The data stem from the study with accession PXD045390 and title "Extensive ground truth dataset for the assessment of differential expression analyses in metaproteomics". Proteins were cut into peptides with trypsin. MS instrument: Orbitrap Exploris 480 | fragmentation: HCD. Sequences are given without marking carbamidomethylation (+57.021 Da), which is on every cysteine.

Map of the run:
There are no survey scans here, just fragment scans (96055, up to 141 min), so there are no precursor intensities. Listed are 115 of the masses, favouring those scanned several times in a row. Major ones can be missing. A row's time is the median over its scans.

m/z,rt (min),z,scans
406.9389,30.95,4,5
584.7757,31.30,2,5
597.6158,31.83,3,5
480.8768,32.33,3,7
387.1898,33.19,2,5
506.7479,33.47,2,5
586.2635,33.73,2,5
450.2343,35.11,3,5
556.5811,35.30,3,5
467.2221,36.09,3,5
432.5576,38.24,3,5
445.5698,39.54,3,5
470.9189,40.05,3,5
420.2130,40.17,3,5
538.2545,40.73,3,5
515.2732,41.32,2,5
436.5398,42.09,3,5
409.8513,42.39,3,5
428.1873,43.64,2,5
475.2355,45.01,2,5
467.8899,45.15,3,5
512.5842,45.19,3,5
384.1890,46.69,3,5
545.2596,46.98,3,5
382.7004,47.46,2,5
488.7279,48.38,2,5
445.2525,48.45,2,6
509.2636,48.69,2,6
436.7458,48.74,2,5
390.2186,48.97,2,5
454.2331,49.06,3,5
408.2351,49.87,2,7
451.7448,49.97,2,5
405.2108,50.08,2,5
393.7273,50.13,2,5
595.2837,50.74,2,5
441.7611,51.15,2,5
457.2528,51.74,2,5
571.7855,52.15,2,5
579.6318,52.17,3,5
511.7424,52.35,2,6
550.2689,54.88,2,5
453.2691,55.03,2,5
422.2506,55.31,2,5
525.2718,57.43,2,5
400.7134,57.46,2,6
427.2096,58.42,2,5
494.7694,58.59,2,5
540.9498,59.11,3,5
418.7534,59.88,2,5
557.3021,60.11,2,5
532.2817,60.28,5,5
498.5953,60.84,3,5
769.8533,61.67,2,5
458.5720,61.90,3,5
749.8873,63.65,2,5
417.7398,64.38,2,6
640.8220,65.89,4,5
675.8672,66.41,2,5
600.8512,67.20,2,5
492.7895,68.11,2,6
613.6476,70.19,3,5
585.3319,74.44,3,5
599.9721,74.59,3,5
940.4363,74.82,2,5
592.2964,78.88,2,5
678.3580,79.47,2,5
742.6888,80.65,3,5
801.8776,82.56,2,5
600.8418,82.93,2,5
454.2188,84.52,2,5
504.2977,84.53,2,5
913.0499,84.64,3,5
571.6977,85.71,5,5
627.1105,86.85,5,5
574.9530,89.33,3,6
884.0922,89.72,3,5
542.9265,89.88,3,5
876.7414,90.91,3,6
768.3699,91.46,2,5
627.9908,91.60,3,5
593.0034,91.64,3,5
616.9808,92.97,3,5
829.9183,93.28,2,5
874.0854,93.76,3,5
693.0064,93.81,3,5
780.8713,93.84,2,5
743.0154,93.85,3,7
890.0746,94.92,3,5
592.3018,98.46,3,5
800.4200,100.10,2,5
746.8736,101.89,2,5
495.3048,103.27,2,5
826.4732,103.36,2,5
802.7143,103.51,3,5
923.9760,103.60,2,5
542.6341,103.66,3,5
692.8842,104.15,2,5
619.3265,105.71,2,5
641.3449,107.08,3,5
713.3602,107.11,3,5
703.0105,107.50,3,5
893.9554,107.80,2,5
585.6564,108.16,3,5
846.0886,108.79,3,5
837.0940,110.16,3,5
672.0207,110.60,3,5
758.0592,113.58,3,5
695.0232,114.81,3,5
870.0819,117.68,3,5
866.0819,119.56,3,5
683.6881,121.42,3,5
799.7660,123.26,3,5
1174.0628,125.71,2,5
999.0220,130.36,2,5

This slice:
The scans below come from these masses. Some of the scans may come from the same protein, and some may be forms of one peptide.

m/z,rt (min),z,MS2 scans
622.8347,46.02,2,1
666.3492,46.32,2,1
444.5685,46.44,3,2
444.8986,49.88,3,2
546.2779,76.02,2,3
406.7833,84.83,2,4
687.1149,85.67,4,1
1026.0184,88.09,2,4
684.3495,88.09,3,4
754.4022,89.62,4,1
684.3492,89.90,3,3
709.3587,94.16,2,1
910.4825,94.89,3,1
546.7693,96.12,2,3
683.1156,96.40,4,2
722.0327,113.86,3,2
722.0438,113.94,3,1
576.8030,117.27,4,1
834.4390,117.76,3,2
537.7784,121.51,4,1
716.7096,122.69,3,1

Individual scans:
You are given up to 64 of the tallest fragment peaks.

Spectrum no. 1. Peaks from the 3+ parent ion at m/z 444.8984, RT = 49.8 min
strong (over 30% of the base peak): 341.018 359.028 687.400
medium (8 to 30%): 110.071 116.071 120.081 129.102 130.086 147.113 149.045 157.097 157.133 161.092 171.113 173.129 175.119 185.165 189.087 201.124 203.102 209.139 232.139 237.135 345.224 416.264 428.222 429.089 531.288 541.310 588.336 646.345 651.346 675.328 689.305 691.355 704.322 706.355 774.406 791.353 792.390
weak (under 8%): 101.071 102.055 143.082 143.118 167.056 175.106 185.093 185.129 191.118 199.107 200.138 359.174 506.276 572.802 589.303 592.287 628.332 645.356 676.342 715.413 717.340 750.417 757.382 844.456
Proposed sequence: STGDKEALN(+0.98)AIGR
Chance of being right: 0.90
Fragment assignments: 175.12 is y1, 232.14 is y2, 345.22 is y3, 416.26 is y4, 531.29 is y5, 715.41 is y7, 844.46 is y8, 572.80 is y11^2, 189.09 is b2, 689.31 is b7, 161.09 is a2, 102.06 is immonium E

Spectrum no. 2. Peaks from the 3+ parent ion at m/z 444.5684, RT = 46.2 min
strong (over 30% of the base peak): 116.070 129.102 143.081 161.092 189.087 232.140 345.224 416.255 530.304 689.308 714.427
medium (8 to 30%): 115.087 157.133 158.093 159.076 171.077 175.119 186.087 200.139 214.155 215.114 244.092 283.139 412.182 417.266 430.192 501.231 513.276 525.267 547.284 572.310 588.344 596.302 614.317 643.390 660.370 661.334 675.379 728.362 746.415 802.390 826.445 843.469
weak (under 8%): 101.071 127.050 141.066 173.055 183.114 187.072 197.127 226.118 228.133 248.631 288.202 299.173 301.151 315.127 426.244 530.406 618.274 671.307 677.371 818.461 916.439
Against scan 1, the neutral mass is about 0.99 Da lighter. Recurring here: scan 1's b2, b7, y1, y2, y3 and y4. Shifted by that mass, divided by the ion's charge: that scan's y5 to 530.30, y7 to 714.43, y8 to 843.47, y11^2 to 572.31.
Proposed sequence: STGDKEALNAIGR
Chance of being right: 0.99
Fragment assignments: 175.12 is y1, 232.14 is y2, 345.22 is y3, 416.26 is y4, 530.30 is y5, 643.39 is y6, 714.43 is y7, 843.47 is y8, 572.31 is y11^2, 189.09 is b2, 618.27 is b6, 689.31 is b7, 802.39 is b8, 916.44 is b9, 158.09 is y1-17, 215.11 is y2-17, 513.28 is y5-17, 826.45 is y8-17, 614.32 is y12-17^2, 171.08 is b2-18, 671.31 is b7-18, 161.09 is a2, 141.07 is TG-18 internal, 159.08 is TG internal, 173.06 is GD internal, 186.09 is NA internal, 200.14 is LN-28 internal, 228.13 is LN internal, 299.17 is ALN internal, 301.15 is GDK internal, 430.19 is GDKE internal

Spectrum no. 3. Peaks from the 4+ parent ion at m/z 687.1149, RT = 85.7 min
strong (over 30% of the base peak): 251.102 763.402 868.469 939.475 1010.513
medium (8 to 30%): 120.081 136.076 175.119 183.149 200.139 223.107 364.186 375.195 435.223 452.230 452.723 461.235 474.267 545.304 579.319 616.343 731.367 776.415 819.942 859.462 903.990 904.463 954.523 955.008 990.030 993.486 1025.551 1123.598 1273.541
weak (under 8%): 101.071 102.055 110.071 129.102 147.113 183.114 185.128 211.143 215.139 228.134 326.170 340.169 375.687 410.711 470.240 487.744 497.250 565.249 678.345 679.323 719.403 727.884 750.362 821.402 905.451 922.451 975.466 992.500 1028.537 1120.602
Proposed sequence: QVAM(+15.99)HIAATAPLAIRPEEVDAAVAER
Chance of being right: 0.99
Fragment assignments: 175.12 is y1, 375.20 is y3, 474.27 is y4, 545.30 is y5, 616.34 is y6, 731.37 is y7, 727.88 is y13^2, 763.40 is y14^2, 819.94 is y15^2, 868.47 is y16^2, 579.32 is y16^3, 903.99 is y17^2, 954.52 is y18^2, 990.03 is y19^2, 1025.55 is y20^2, 228.13 is b2, 939.48 is b9, 470.24 is b9^2, 1010.51 is b10, 859.46 is y16-18^2, 565.25 is b5-18, 678.35 is b6-18, 679.32 is b6-17, 340.17 is b6-17^2, 750.36 is b7-17, 375.69 is b7-17^2, 821.40 is b8-17, 410.71 is b8-18^2, 922.45 is b9-17, 461.24 is b9-18^2, 992.50 is b10-18, 993.49 is b10-17, 497.25 is b10-17^2, 101.07 is a1, 200.14 is a2, 183.15 is PL-28 internal, 185.13 is IA internal, 211.14 is PL internal, 102.06 is immonium E, 110.07 is immonium H
Likely also present: SYLAYGSVLSDAK [z=2] - 147.11 is y1, 251.10 is b2, 364.19 is b3, 435.22 is b4, 776.42 is y8, 1123.60 is y11

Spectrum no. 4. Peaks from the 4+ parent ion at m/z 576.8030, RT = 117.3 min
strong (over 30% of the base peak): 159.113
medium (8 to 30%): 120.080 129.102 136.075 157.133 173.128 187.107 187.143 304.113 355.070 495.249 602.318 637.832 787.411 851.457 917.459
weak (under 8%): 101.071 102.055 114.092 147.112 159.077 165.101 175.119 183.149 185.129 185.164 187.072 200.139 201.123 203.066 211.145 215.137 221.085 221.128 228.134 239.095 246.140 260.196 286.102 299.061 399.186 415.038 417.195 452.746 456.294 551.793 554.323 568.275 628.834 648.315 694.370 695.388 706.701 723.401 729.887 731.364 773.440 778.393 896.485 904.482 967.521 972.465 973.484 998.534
Proposed sequence: SVSDTIKDAIATIGENMNLRR
Chance of being right: 0.99
Fragment assignments: 175.12 is y1, 495.25 is y8^2, 551.79 is y9^2, 602.32 is y10^2, 637.83 is y11^2, 694.37 is y12^2, 729.89 is y13^2, 787.41 is y14^2, 851.46 is y15^2, 706.70 is y19^3, 187.11 is b2, 917.46 is b9, 972.47 is y8-17, 628.83 is y11-18^2, 778.39 is y14-18^2, 159.11 is a2, 157.13 is AI-28 internal, 159.08 is DA-28 internal, 185.13 is AI internal, 187.07 is DA internal, 187.14 is TI-28 internal, 200.14 is NL-28 internal, 203.07 is SD internal, 215.14 is TI internal, 228.13 is NL internal, 286.10 is SDT-18 internal, 304.11 is SDT internal, 417.20 is SDTI internal, 102.06 is immonium E

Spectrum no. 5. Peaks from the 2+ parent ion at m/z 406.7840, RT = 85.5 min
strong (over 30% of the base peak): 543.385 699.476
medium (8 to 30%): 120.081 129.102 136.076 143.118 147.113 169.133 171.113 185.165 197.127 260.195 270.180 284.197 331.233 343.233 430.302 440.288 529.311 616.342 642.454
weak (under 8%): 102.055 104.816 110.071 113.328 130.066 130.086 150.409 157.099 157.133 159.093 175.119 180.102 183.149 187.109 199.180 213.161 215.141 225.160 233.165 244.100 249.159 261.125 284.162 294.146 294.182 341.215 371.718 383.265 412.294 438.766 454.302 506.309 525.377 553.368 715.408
Proposed sequence: LGVLVALK
Chance of being right: 0.99
Fragment assignments: 147.11 is y1, 260.20 is y2, 331.23 is y3, 430.30 is y4, 543.39 is y5, 642.45 is y6, 699.48 is y7, 171.11 is b2, 270.18 is b3, 383.27 is b4, 553.37 is b6, 129.10 is y1-18, 130.09 is y1-17, 412.29 is y4-18, 143.12 is a2, 525.38 is a6, 185.17 is VL-28 internal, 213.16 is VL internal, 284.20 is LVA internal

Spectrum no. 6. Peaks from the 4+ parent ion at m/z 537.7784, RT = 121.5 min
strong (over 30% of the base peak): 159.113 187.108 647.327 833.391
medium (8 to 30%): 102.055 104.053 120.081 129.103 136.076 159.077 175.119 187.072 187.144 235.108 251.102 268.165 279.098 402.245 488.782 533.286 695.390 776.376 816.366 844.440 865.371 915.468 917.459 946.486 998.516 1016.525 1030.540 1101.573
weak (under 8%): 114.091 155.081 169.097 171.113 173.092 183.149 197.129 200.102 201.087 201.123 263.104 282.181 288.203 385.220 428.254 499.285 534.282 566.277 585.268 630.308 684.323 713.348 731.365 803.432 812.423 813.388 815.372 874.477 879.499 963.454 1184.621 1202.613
Against scan 4, the neutral mass is about 156.10 Da lighter. Recurring here: that scan's b2, b9 and y1.
Proposed sequence: SVSDTIKDAIATIGENMNLR
Chance of being right: 0.99
Fragment assignments: 175.12 is y1, 288.20 is y2, 402.25 is y3, 533.29 is y4, 647.33 is y5, 776.38 is y6, 833.39 is y7, 187.11 is b2, 917.46 is b9, 1030.54 is b10, 1101.57 is b11, 385.22 is y3-17, 630.31 is y5-17, 816.37 is y7-17, 169.10 is b2-18, 1184.62 is b12-18, 159.11 is a2, 155.08 is AT-18 internal, 159.08 is DA-28 internal, 171.11 is IG internal, 173.09 is AT internal, 187.07 is DA internal, 102.06 is immonium E, 104.05 is immonium M

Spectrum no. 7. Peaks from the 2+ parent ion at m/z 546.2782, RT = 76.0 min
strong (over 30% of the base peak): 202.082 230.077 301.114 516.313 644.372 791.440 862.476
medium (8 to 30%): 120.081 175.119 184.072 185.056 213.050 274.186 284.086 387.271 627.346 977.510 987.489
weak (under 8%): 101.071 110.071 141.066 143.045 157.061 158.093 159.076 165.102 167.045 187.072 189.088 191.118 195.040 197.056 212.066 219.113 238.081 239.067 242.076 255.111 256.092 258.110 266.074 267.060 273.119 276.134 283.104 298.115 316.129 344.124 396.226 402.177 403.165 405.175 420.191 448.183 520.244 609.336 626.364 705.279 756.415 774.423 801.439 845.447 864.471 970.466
Proposed sequence: NDAFQELVR
Chance of being right: 0.99
Fragment assignments: 175.12 is y1, 274.19 is y2, 387.27 is y3, 516.31 is y4, 644.37 is y5, 791.44 is y6, 396.23 is y6^2, 862.48 is y7, 977.51 is y8, 230.08 is b2, 301.11 is b3, 448.18 is b4, 705.28 is b6, 158.09 is y1-17, 626.36 is y5-18, 627.35 is y5-17, 845.45 is y7-17, 212.07 is b2-18, 213.05 is b2-17, 283.10 is b3-18, 284.09 is b3-17, 202.08 is a2, 273.12 is a3, 420.19 is a4, 159.08 is DA-28 internal, 187.07 is DA internal, 191.12 is AF-28 internal, 219.11 is AF internal, 258.11 is QE internal, 276.13 is FQ internal, 405.18 is FQE internal, 101.07 is immonium Q, 120.08 is immonium F

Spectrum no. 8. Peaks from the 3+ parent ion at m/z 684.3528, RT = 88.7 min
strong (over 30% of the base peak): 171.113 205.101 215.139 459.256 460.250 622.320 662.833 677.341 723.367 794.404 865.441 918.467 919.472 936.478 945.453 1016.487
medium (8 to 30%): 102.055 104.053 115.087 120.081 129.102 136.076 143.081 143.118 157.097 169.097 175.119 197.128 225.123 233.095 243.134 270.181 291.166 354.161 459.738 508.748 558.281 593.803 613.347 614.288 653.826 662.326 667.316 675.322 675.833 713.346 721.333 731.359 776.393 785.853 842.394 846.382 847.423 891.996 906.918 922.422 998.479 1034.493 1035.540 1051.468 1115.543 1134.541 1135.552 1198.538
Proposed sequence: VAVSTDGTVDAVAAATYPASGK
Chance of being right: 0.90
Fragment assignments: 291.17 is y3, 459.26 is y5, 622.32 is y6, 723.37 is y7, 794.40 is y8, 865.44 is y9, 936.48 is y10, 1035.54 is y11, 171.11 is b2, 270.18 is b3, 731.36 is b8, 945.45 is b10, 1016.49 is b11, 129.10 is y1-18, 776.39 is y8-18, 847.42 is y9-18, 918.47 is y10-18, 459.74 is y10-18^2, 713.35 is b8-18, 998.48 is b11-18, 143.12 is a2, 115.09 is AA-28 internal, 143.08 is AA internal, 169.10 is PA internal, 136.08 is immonium Y

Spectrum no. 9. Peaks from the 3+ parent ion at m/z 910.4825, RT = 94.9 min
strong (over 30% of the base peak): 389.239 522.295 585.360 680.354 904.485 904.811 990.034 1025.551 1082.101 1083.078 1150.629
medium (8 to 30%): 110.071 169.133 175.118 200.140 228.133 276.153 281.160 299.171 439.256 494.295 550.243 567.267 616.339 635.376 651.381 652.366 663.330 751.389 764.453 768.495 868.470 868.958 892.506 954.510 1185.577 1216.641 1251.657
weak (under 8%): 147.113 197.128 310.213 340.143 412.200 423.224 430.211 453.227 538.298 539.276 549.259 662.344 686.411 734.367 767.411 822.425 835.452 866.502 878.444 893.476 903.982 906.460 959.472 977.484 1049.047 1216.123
Compared with scan 3, this peptide measures about 16.00 Da lighter. The peaks in common include that scan's b2, y1, y6, y16^2, y17^2, y18^2, y19^2 and y20^2.
Proposed sequence: QVAMHIAATAPLAIRPEEVDAAVAER
Chance of being right: 0.99
Fragment assignments: 175.12 is y1, 616.34 is y6, 959.47 is y9, 1185.58 is y11, 868.47 is y16^2, 903.98 is y17^2, 954.51 is y18^2, 990.03 is y19^2, 1025.55 is y20^2, 1082.10 is y21^2, 1150.63 is y22^2, 1216.12 is y23^2, 1251.66 is y24^2, 228.13 is b2, 299.17 is b3, 430.21 is b4, 567.27 is b5, 680.35 is b6, 751.39 is b7, 822.43 is b8, 281.16 is b3-18, 412.20 is b4-18, 549.26 is b5-18, 550.24 is b5-17, 662.34 is b6-18, 663.33 is b6-17, 734.37 is b7-17, 906.46 is b9-17, 977.48 is b10-17, 1049.05 is b20-17^2, 200.14 is a2, 539.28 is a5, 904.49 is p-18^3, 904.81 is p-17^3, 340.14 is AMH internal, 453.23 is AMHI internal, 110.07 is immonium H

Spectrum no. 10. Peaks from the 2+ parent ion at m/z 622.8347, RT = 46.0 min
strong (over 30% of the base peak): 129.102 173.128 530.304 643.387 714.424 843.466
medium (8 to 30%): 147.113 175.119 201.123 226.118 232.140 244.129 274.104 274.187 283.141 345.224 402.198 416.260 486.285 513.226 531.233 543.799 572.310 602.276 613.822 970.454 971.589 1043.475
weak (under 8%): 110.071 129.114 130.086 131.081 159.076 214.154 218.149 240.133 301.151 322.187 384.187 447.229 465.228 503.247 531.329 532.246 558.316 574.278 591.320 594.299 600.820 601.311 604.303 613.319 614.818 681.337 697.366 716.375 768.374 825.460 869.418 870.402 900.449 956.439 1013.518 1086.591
Compared with scan 2, this peptide measures about 87.03 Da lighter. Recurring here: scan 2's y2, y3, y4, y5, y6, y7, y8 and y11^2. Shifted by that mass: that scan's b7 to 602.28 (b6 here).
Proposed sequence: TGDKEALNAIGR
Chance of being right: 0.99
Fragment assignments: 175.12 is y1, 232.14 is y2, 345.22 is y3, 416.26 is y4, 530.30 is y5, 643.39 is y6, 714.42 is y7, 843.47 is y8, 486.29 is y9^2, 1086.59 is y10, 543.80 is y10^2, 572.31 is y11^2, 159.08 is b2, 274.10 is b3, 402.20 is b4, 602.28 is b6, 900.45 is b9, 1013.52 is b10, 825.46 is y8-18, 384.19 is b4-18, 513.23 is b5-18, 131.08 is a2, 574.28 is a6, 613.82 is p-18^2, 244.13 is DK internal, 301.15 is GDK internal, 129.11 is immonium R

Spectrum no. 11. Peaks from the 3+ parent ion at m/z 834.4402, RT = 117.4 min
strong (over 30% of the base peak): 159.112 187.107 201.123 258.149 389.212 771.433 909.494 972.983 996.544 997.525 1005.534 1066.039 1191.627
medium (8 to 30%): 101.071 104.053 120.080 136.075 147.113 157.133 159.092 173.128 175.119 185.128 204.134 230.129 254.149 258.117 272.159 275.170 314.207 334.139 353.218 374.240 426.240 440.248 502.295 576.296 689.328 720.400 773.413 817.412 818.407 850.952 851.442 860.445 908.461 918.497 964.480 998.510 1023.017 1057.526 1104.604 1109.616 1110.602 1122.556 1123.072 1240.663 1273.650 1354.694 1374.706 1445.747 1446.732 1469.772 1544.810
Proposed sequence: SVALSVEDGVVATYIHNAVSDGLGK
Chance of being right: 0.90
Fragment assignments: 147.11 is y1, 204.13 is y2, 159.11 is y3^2, 374.24 is y4, 576.30 is y6, 860.45 is y9, 1110.60 is y11, 1273.65 is y12, 1374.71 is y13, 1445.75 is y14, 1544.81 is y15, 850.95 is y17^2, 908.46 is y18^2, 972.98 is y19^2, 1066.04 is y21^2, 187.11 is b2, 258.15 is b3, 964.48 is y19-17^2, 1057.53 is y21-17^2, 353.22 is b4-18, 440.25 is b5-18, 998.51 is b20-17^2, 157.13 is AL-28 internal, 185.13 is AL internal, 254.15 is ALS-18 internal, 272.16 is ALS internal, 136.08 is immonium Y
Likely also present: SILYSVSFPEGLTVR [z=2] - 175.12 is y1, 201.12 is b2, 314.21 is b3, 771.43 is y7, 918.50 is y8, 1005.53 is y9, 1104.60 is y10, 1354.69 is y12

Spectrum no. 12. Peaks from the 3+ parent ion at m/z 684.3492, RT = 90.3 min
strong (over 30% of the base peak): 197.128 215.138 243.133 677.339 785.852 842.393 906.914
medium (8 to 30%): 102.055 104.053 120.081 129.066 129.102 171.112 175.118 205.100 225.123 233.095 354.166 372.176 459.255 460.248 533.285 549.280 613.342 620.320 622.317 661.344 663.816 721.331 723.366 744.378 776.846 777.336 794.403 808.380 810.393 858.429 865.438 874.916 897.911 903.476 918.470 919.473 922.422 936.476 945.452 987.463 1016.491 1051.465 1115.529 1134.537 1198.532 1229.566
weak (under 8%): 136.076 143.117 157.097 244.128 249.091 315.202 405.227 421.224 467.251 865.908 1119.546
Same precursor as scan 8, but 2 min later. Recurring here: that scan's b10, b11, y5, y6, y7, y8, y9 and y10.
Proposed sequence: VAVSTDGTVDAVAAATYPASGK
Chance of being right: 0.90
Fragment assignments: 459.26 is y5, 622.32 is y6, 723.37 is y7, 794.40 is y8, 865.44 is y9, 936.48 is y10, 171.11 is b2, 945.45 is b10, 1016.49 is b11, 129.10 is y1-18, 918.47 is y10-18, 143.12 is a2, 136.08 is immonium Y

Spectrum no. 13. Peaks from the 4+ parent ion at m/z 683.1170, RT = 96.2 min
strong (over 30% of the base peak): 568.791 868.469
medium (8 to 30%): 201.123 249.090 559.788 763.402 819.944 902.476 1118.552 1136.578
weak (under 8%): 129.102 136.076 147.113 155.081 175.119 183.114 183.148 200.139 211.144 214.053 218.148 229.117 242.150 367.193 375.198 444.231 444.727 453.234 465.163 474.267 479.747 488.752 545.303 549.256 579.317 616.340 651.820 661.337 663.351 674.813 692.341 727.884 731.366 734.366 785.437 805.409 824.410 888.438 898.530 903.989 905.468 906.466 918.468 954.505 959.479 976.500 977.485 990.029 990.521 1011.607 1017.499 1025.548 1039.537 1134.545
The same neutral mass as scan 9, at another charge. Recurring here: that scan's y1, y6, y9, y16^2, y17^2, y18^2, y19^2 and y20^2.
Proposed sequence: QVAMHIAATAPLAIRPEEVDAAVAER
Chance of being right: 0.99
Fragment assignments: 175.12 is y1, 375.20 is y3, 474.27 is y4, 545.30 is y5, 616.34 is y6, 731.37 is y7, 959.48 is y9, 727.88 is y13^2, 763.40 is y14^2, 819.94 is y15^2, 868.47 is y16^2, 579.32 is y16^3, 903.99 is y17^2, 954.51 is y18^2, 990.03 is y19^2, 1025.55 is y20^2, 549.26 is b5-18, 734.37 is b7-17, 367.19 is b7-18^2, 805.41 is b8-17, 905.47 is b9-18, 453.23 is b9-18^2, 976.50 is b10-18, 977.49 is b10-17, 488.75 is b10-18^2, 200.14 is a2, 242.15 is AAV internal, 906.47 is b9-18 13C
Likely also present: TM(+15.99)TDPLGDMLTR [z=2] - 249.09 is b2, 465.16 is b4, 692.34 is y6, 902.48 is y8, 1017.50 is y9, 1118.55 is y10

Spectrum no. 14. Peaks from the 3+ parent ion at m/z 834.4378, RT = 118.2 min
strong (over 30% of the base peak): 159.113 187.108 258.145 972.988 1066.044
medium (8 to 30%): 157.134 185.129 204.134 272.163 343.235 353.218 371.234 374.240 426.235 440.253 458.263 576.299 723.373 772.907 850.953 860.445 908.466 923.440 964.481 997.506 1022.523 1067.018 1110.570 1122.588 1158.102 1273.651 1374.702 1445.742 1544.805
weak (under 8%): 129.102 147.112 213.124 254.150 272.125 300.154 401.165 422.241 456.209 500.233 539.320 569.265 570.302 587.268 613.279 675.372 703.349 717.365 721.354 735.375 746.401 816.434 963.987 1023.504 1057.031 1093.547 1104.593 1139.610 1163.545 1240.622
Same precursor as scan 11. Shared peaks include that scan's y12, y13, y14, y15, y17^2, y18^2, y19^2 and y21^2.
Proposed sequence: SVALSVEDGVVATYIHNAVSDGLGK
Chance of being right: 0.99
Fragment assignments: 147.11 is y1, 204.13 is y2, 159.11 is y3^2, 374.24 is y4, 576.30 is y6, 675.37 is y7, 746.40 is y8, 860.45 is y9, 997.51 is y10, 1273.65 is y12, 1374.70 is y13, 1445.74 is y14, 723.37 is y14^2, 1544.81 is y15, 772.91 is y15^2, 850.95 is y17^2, 908.47 is y18^2, 972.99 is y19^2, 1022.52 is y20^2, 1066.04 is y21^2, 1122.59 is y22^2, 1158.10 is y23^2, 187.11 is b2, 258.15 is b3, 458.26 is b5, 129.10 is y1-18, 963.99 is y19-18^2, 964.48 is y19-17^2, 1057.03 is y21-18^2, 353.22 is b4-18, 440.25 is b5-18, 539.32 is b6-18, 157.13 is AL-28 internal, 185.13 is AL internal, 254.15 is ALS-18 internal, 272.13 is DGV internal, 272.16 is ALS internal, 401.17 is VEDG internal

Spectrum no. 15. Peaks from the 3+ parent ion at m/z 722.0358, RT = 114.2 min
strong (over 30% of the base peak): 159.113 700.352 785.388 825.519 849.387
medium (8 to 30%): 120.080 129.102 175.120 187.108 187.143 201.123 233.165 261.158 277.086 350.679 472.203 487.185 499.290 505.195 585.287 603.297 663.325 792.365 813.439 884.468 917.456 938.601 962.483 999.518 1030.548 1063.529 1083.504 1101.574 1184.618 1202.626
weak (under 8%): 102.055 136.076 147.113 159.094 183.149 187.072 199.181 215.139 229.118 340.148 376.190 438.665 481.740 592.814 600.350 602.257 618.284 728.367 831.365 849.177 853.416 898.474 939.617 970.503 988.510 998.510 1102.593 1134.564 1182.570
Compared with scan 6, this peptide measures about 16.00 Da heavier. Shared peaks include scan 6's b2, b9, b10, b11 and y1. Shifted by that mass: scan 6's y5 to 663.33, y6 to 792.37, y7 to 849.39.
Proposed sequence: SVSDTIKDAIATIGENM(+15.99)NLR
Chance of being right: 0.99
Fragment assignments: 175.12 is y1, 663.33 is y5, 792.37 is y6, 849.39 is y7, 962.48 is y8, 481.74 is y8^2, 1063.53 is y9, 1134.56 is y10, 187.11 is b2, 603.30 is b6, 917.46 is b9, 1030.55 is b10, 1101.57 is b11, 1202.63 is b12, 728.37 is y6-64, 785.39 is y7-64, 831.37 is y7-18, 898.47 is y8-64, 999.52 is y9-64, 472.20 is b5-18, 585.29 is b6-18, 1184.62 is b12-18, 592.81 is b12-18^2, 159.11 is a2, 187.07 is DA internal, 187.14 is TI-28 internal, 215.14 is TI internal, 102.06 is immonium E

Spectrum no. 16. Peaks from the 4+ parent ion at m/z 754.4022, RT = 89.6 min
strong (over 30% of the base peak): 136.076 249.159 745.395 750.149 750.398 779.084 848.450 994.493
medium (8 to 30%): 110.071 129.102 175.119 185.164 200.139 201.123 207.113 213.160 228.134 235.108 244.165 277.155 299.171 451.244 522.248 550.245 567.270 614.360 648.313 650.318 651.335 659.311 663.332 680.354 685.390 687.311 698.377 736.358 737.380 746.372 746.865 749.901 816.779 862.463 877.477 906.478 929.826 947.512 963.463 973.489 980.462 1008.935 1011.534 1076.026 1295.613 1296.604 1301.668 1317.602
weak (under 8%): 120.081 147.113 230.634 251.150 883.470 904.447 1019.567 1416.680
Compared with scan 9, the neutral mass is about 285.15 Da heavier. Shared peaks include that scan's b2, b3, b5, b6 and y1.
Proposed sequence: QVAMHIAATAPLAIRPEEVDAAVAERER
Chance of being right: 0.90
Fragment assignments: 175.12 is y1, 230.63 is y3^2, 451.24 is y8^2, 779.08 is y22^3, 816.78 is y23^3, 862.46 is y24^3, 929.83 is y26^3, 228.13 is b2, 299.17 is b3, 567.27 is b5, 680.35 is b6, 883.47 is y8-18, 550.25 is b5-17, 663.33 is b6-17, 877.48 is b17-17^2, 200.14 is a2, 749.90 is p-18^4, 750.15 is p-17^4, 110.07 is immonium H, 750.40 is p-17^4 13C
Likely also present: LYTEGYHVPAGEVYAAVEAPK [z=3] - 147.11 is y1, 244.17 is y2, 277.16 is b2, 685.39 is y7, 848.45 is y8, 947.51 is y9, 1301.67 is y13, 1317.60 is b12, 1416.68 is b13

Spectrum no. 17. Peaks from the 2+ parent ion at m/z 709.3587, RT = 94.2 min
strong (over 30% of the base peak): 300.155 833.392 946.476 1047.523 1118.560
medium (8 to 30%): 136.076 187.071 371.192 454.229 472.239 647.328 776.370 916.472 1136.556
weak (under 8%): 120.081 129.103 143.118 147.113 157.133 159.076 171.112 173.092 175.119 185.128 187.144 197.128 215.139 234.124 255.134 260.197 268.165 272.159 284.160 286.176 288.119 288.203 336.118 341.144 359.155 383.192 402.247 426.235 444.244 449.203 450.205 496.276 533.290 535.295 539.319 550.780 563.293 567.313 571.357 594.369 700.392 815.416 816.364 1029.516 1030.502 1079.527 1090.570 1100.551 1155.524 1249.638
Relative to scan 6, the neutral mass is about 730.38 Da lighter. Shared peaks include that scan's y1, y2, y3, y4, y5, y6 and y7. Moved by the same mass: that scan's b9 to 187.07 (b2 here), b10 to 300.16 (b3 here), b11 to 371.19 (b4 here).
Proposed sequence: DAIATIGENMNLR
Chance of being right: 0.99
Fragment assignments: 175.12 is y1, 288.20 is y2, 402.25 is y3, 533.29 is y4, 647.33 is y5, 776.37 is y6, 833.39 is y7, 946.48 is y8, 1047.52 is y9, 1118.56 is y10, 187.07 is b2, 300.16 is b3, 371.19 is b4, 472.24 is b5, 816.36 is y7-17, 1029.52 is y9-18, 1030.50 is y9-17, 1100.55 is y10-18, 550.78 is y10-18^2, 454.23 is b5-18, 567.31 is b6-18, 159.08 is a2, 272.16 is a3, 444.24 is a5, 143.12 is IG-28 internal, 157.13 is AI-28 internal, 171.11 is IG internal, 173.09 is AT internal, 185.13 is AI internal, 187.14 is TI-28 internal, 197.13 is TI-18 internal, 215.14 is TI internal, 268.17 is IAT-18 internal, 286.18 is IAT internal

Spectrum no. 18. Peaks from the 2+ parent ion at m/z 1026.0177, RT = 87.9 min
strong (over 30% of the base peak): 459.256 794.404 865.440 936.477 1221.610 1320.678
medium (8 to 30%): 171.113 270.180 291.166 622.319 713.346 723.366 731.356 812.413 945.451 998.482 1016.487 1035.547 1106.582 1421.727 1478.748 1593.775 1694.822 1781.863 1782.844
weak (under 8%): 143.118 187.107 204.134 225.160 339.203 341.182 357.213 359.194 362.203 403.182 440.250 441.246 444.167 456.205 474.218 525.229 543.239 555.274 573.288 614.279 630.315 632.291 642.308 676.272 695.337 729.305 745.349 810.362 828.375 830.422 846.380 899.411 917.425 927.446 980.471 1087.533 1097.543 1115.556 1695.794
Same neutral mass as scan 12, in a different charge state, but 2 min earlier. The peaks in common include that scan's b10, b11, y5, y6, y7, y8, y9 and y10.
Proposed sequence: VAVSTDGTVDAVAAATYPASGK
Chance of being right: 0.99
Fragment assignments: 204.13 is y2, 291.17 is y3, 362.20 is y4, 459.26 is y5, 622.32 is y6, 723.37 is y7, 794.40 is y8, 865.44 is y9, 936.48 is y10, 1035.55 is y11, 1106.58 is y12, 1221.61 is y13, 1320.68 is y14, 1421.73 is y15, 1478.75 is y16, 1593.78 is y17, 1694.82 is y18, 1781.86 is y19, 171.11 is b2, 270.18 is b3, 357.21 is b4, 573.29 is b6, 630.32 is b7, 731.36 is b8, 830.42 is b9, 945.45 is b10, 1016.49 is b11, 1115.56 is b12, 187.11 is y2-17, 441.25 is y5-18, 339.20 is b4-18, 440.25 is b5-18, 555.27 is b6-18, 713.35 is b8-18, 812.41 is b9-18, 927.45 is b10-18, 998.48 is b11-18, 1097.54 is b12-18, 143.12 is a2, 359.19 is AVST internal, 403.18 is VSTD internal

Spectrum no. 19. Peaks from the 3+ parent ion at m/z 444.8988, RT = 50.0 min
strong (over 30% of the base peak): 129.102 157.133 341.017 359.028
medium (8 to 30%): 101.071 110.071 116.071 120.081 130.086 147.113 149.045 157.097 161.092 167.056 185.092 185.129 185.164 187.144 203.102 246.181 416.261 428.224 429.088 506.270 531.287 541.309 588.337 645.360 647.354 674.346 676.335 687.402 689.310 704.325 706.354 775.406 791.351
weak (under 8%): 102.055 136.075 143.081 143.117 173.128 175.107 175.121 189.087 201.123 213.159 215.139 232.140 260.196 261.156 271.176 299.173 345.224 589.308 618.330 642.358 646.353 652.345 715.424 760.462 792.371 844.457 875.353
Same precursor as scan 1 and at about the same time. The peaks in common include that scan's b2, b7, y1, y2, y3, y4, y5 and y8.
Proposed sequence: STGDKEALN(+0.98)AIGR
Chance of being right: 0.90
Fragment assignments: 175.12 is y1, 232.14 is y2, 345.22 is y3, 416.26 is y4, 531.29 is y5, 844.46 is y8, 189.09 is b2, 689.31 is b7, 161.09 is a2, 102.06 is immonium E

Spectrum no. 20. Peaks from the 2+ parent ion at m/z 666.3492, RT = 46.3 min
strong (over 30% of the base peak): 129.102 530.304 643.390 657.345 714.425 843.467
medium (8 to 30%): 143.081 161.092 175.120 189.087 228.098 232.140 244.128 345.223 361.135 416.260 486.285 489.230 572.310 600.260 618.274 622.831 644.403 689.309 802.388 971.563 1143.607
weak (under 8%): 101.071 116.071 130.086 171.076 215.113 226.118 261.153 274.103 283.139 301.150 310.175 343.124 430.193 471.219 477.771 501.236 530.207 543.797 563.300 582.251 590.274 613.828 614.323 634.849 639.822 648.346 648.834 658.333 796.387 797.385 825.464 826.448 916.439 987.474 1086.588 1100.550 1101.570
Same neutral mass as scan 2, in a different charge state and at about the same time. The peaks in common include scan 2's y2, y3, y4, y5, y6, y7, y8 and y11^2.
Proposed sequence: STGDKEALNAIGR
Chance of being right: 0.99
Fragment assignments: 175.12 is y1, 232.14 is y2, 345.22 is y3, 416.26 is y4, 530.30 is y5, 643.39 is y6, 714.43 is y7, 843.47 is y8, 971.56 is y9, 486.29 is y9^2, 1086.59 is y10, 543.80 is y10^2, 1143.61 is y11, 572.31 is y11^2, 622.83 is y12^2, 189.09 is b2, 361.14 is b4, 489.23 is b5, 618.27 is b6, 689.31 is b7, 802.39 is b8, 916.44 is b9, 987.47 is b10, 1100.55 is b11, 215.11 is y2-17, 825.46 is y8-18, 826.45 is y8-17, 477.77 is y9-17^2, 563.30 is y11-18^2, 613.83 is y12-18^2, 614.32 is y12-17^2, 171.08 is b2-18, 228.10 is b3-18, 343.12 is b4-18, 471.22 is b5-18, 600.26 is b6-18, 161.09 is a2, 590.27 is a6, 657.35 is p-18^2, 244.13 is DK internal, 274.10 is TGD internal, 301.15 is GDK internal, 430.19 is GDKE internal

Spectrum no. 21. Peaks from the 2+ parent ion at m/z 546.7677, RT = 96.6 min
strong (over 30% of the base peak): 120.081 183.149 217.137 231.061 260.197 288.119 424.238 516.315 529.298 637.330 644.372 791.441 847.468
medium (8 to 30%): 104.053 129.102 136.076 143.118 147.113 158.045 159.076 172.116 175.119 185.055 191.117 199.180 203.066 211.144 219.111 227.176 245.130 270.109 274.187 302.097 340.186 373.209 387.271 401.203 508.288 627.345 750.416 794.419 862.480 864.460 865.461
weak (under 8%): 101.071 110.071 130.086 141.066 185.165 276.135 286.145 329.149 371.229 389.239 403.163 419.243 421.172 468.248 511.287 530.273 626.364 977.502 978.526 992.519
Compared with scan 7, the neutral mass is about 0.98 Da heavier. Shared peaks include that scan's y1, y2, y3, y4, y5, y6, y7 and y8. Moved by the same mass: scan 7's b2 to 231.06, b3 to 302.10.
Proposed sequence: N(+0.98)DAFQELVR
Chance of being right: 0.99
Fragment assignments: 175.12 is y1, 274.19 is y2, 387.27 is y3, 516.32 is y4, 644.37 is y5, 791.44 is y6, 862.48 is y7, 977.50 is y8, 231.06 is b2, 302.10 is b3, 626.36 is y5-18, 627.35 is y5-17, 203.07 is a2, 101.07 is immonium Q, 120.08 is immonium F

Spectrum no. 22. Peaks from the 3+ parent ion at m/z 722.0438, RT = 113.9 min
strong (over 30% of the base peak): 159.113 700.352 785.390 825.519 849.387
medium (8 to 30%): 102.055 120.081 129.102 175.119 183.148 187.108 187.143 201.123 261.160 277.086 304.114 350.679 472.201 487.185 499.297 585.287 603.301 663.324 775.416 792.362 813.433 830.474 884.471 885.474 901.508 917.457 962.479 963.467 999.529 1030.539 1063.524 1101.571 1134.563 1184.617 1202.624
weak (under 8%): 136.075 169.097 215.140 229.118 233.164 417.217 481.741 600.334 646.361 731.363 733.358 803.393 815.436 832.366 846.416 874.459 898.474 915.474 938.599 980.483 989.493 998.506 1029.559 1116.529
Same precursor as scan 15 and at about the same time. Shared peaks include scan 15's y1, y5, y6, y7, y8, y8^2, y9 and y10.
Proposed sequence: SVSDTIKDAIATIGENM(+15.99)NLR
Chance of being right: 0.90
Fragment assignments: 175.12 is y1, 663.32 is y5, 792.36 is y6, 849.39 is y7, 962.48 is y8, 481.74 is y8^2, 1063.52 is y9, 1134.56 is y10, 989.49 is y18^2, 187.11 is b2, 603.30 is b6, 846.42 is b8, 917.46 is b9, 1030.54 is b10, 1101.57 is b11, 1202.62 is b12, 785.39 is y7-64, 832.37 is y7-17, 898.47 is y8-64, 1116.53 is y10-18, 980.48 is y18-18^2, 169.10 is b2-18, 472.20 is b5-18, 585.29 is b6-18, 1184.62 is b12-18, 159.11 is a2, 187.14 is TI-28 internal, 215.14 is TI internal, 102.06 is immonium E
Likely also present: TSDPAIFAAGDCAALPWQGGR [z=3] - 304.11 is b3, 417.22 is y4, 700.35 is y6, 803.39 is b8, 813.43 is y7, 884.47 is y8

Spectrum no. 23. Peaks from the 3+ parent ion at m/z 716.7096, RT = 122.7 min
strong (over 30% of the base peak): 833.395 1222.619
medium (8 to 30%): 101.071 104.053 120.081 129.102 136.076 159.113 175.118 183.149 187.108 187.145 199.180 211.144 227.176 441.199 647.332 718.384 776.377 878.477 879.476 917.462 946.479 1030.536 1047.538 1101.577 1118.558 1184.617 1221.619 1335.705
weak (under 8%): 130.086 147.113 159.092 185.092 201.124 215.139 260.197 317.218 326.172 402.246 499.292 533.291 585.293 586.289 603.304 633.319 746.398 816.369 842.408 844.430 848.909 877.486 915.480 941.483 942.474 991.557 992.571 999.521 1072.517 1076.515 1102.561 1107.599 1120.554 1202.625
The same neutral mass as scan 6, in a different charge state. Shared peaks include scan 6's b10, b11, y1, y3, y4, y5, y6 and y7.
Proposed sequence: SVSDTIKDAIATIGENMNLR
Chance of being right: 0.90
Fragment assignments: 175.12 is y1, 402.25 is y3, 533.29 is y4, 647.33 is y5, 776.38 is y6, 833.40 is y7, 946.48 is y8, 1047.54 is y9, 1118.56 is y10, 187.11 is b2, 603.30 is b6, 917.46 is b9, 1030.54 is b10, 1101.58 is b11, 1202.63 is b12, 816.37 is y7-17, 585.29 is b6-18, 1184.62 is b12-18, 159.11 is a2, 187.15 is TI-28 internal, 215.14 is TI internal, 104.05 is immonium M

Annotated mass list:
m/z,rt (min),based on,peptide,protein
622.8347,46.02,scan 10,TGDKEALNAIGR,tsf
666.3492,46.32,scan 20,STGDKEALNAIGR,tsf
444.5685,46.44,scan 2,STGDKEALNAIGR,tsf
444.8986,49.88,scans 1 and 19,STGDKEALN(+0.98)AIGR,tsf
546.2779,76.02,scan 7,NDAFQELVR,tsf
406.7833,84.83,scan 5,LGVLVALK,tsf
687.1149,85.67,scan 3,QVAM(+15.99)HIAATAPLAIRPEEVDAAVAER,tsf
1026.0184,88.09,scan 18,VAVSTDGTVDAVAAATYPASGK,tsf
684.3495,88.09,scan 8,VAVSTDGTVDAVAAATYPASGK,tsf
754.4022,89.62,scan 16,QVAMHIAATAPLAIRPEEVDAAVAERER,tsf
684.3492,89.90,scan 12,VAVSTDGTVDAVAAATYPASGK,tsf
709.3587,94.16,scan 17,DAIATIGENMNLR,tsf
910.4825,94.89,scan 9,QVAMHIAATAPLAIRPEEVDAAVAER,tsf
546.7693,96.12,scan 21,N(+0.98)DAFQELVR,tsf
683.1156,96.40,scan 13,QVAMHIAATAPLAIRPEEVDAAVAER,tsf
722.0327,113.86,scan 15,SVSDTIKDAIATIGENM(+15.99)NLR,tsf
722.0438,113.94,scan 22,SVSDTIKDAIATIGENM(+15.99)NLR,tsf
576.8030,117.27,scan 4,SVSDTIKDAIATIGENMNLRR,tsf
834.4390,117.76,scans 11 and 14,SVALSVEDGVVATYIHNAVSDGLGK,tsf
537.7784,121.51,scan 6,SVSDTIKDAIATIGENMNLR,tsf
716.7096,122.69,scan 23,SVSDTIKDAIATIGENMNLR,tsf

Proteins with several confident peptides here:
- Scans 1, 2, 3, 4, 5, 6, 7, 8, 9, 10, 11, 12, 13, 14, 15, 16, 17, 18, 19, 20, 21, 22 and 23: 11 peptides of Elongation factor Ts (tsf, Q1MH53, Rhizobium johnstonii). These scans cover residues 86-94 and 99-215 of its 308 residues.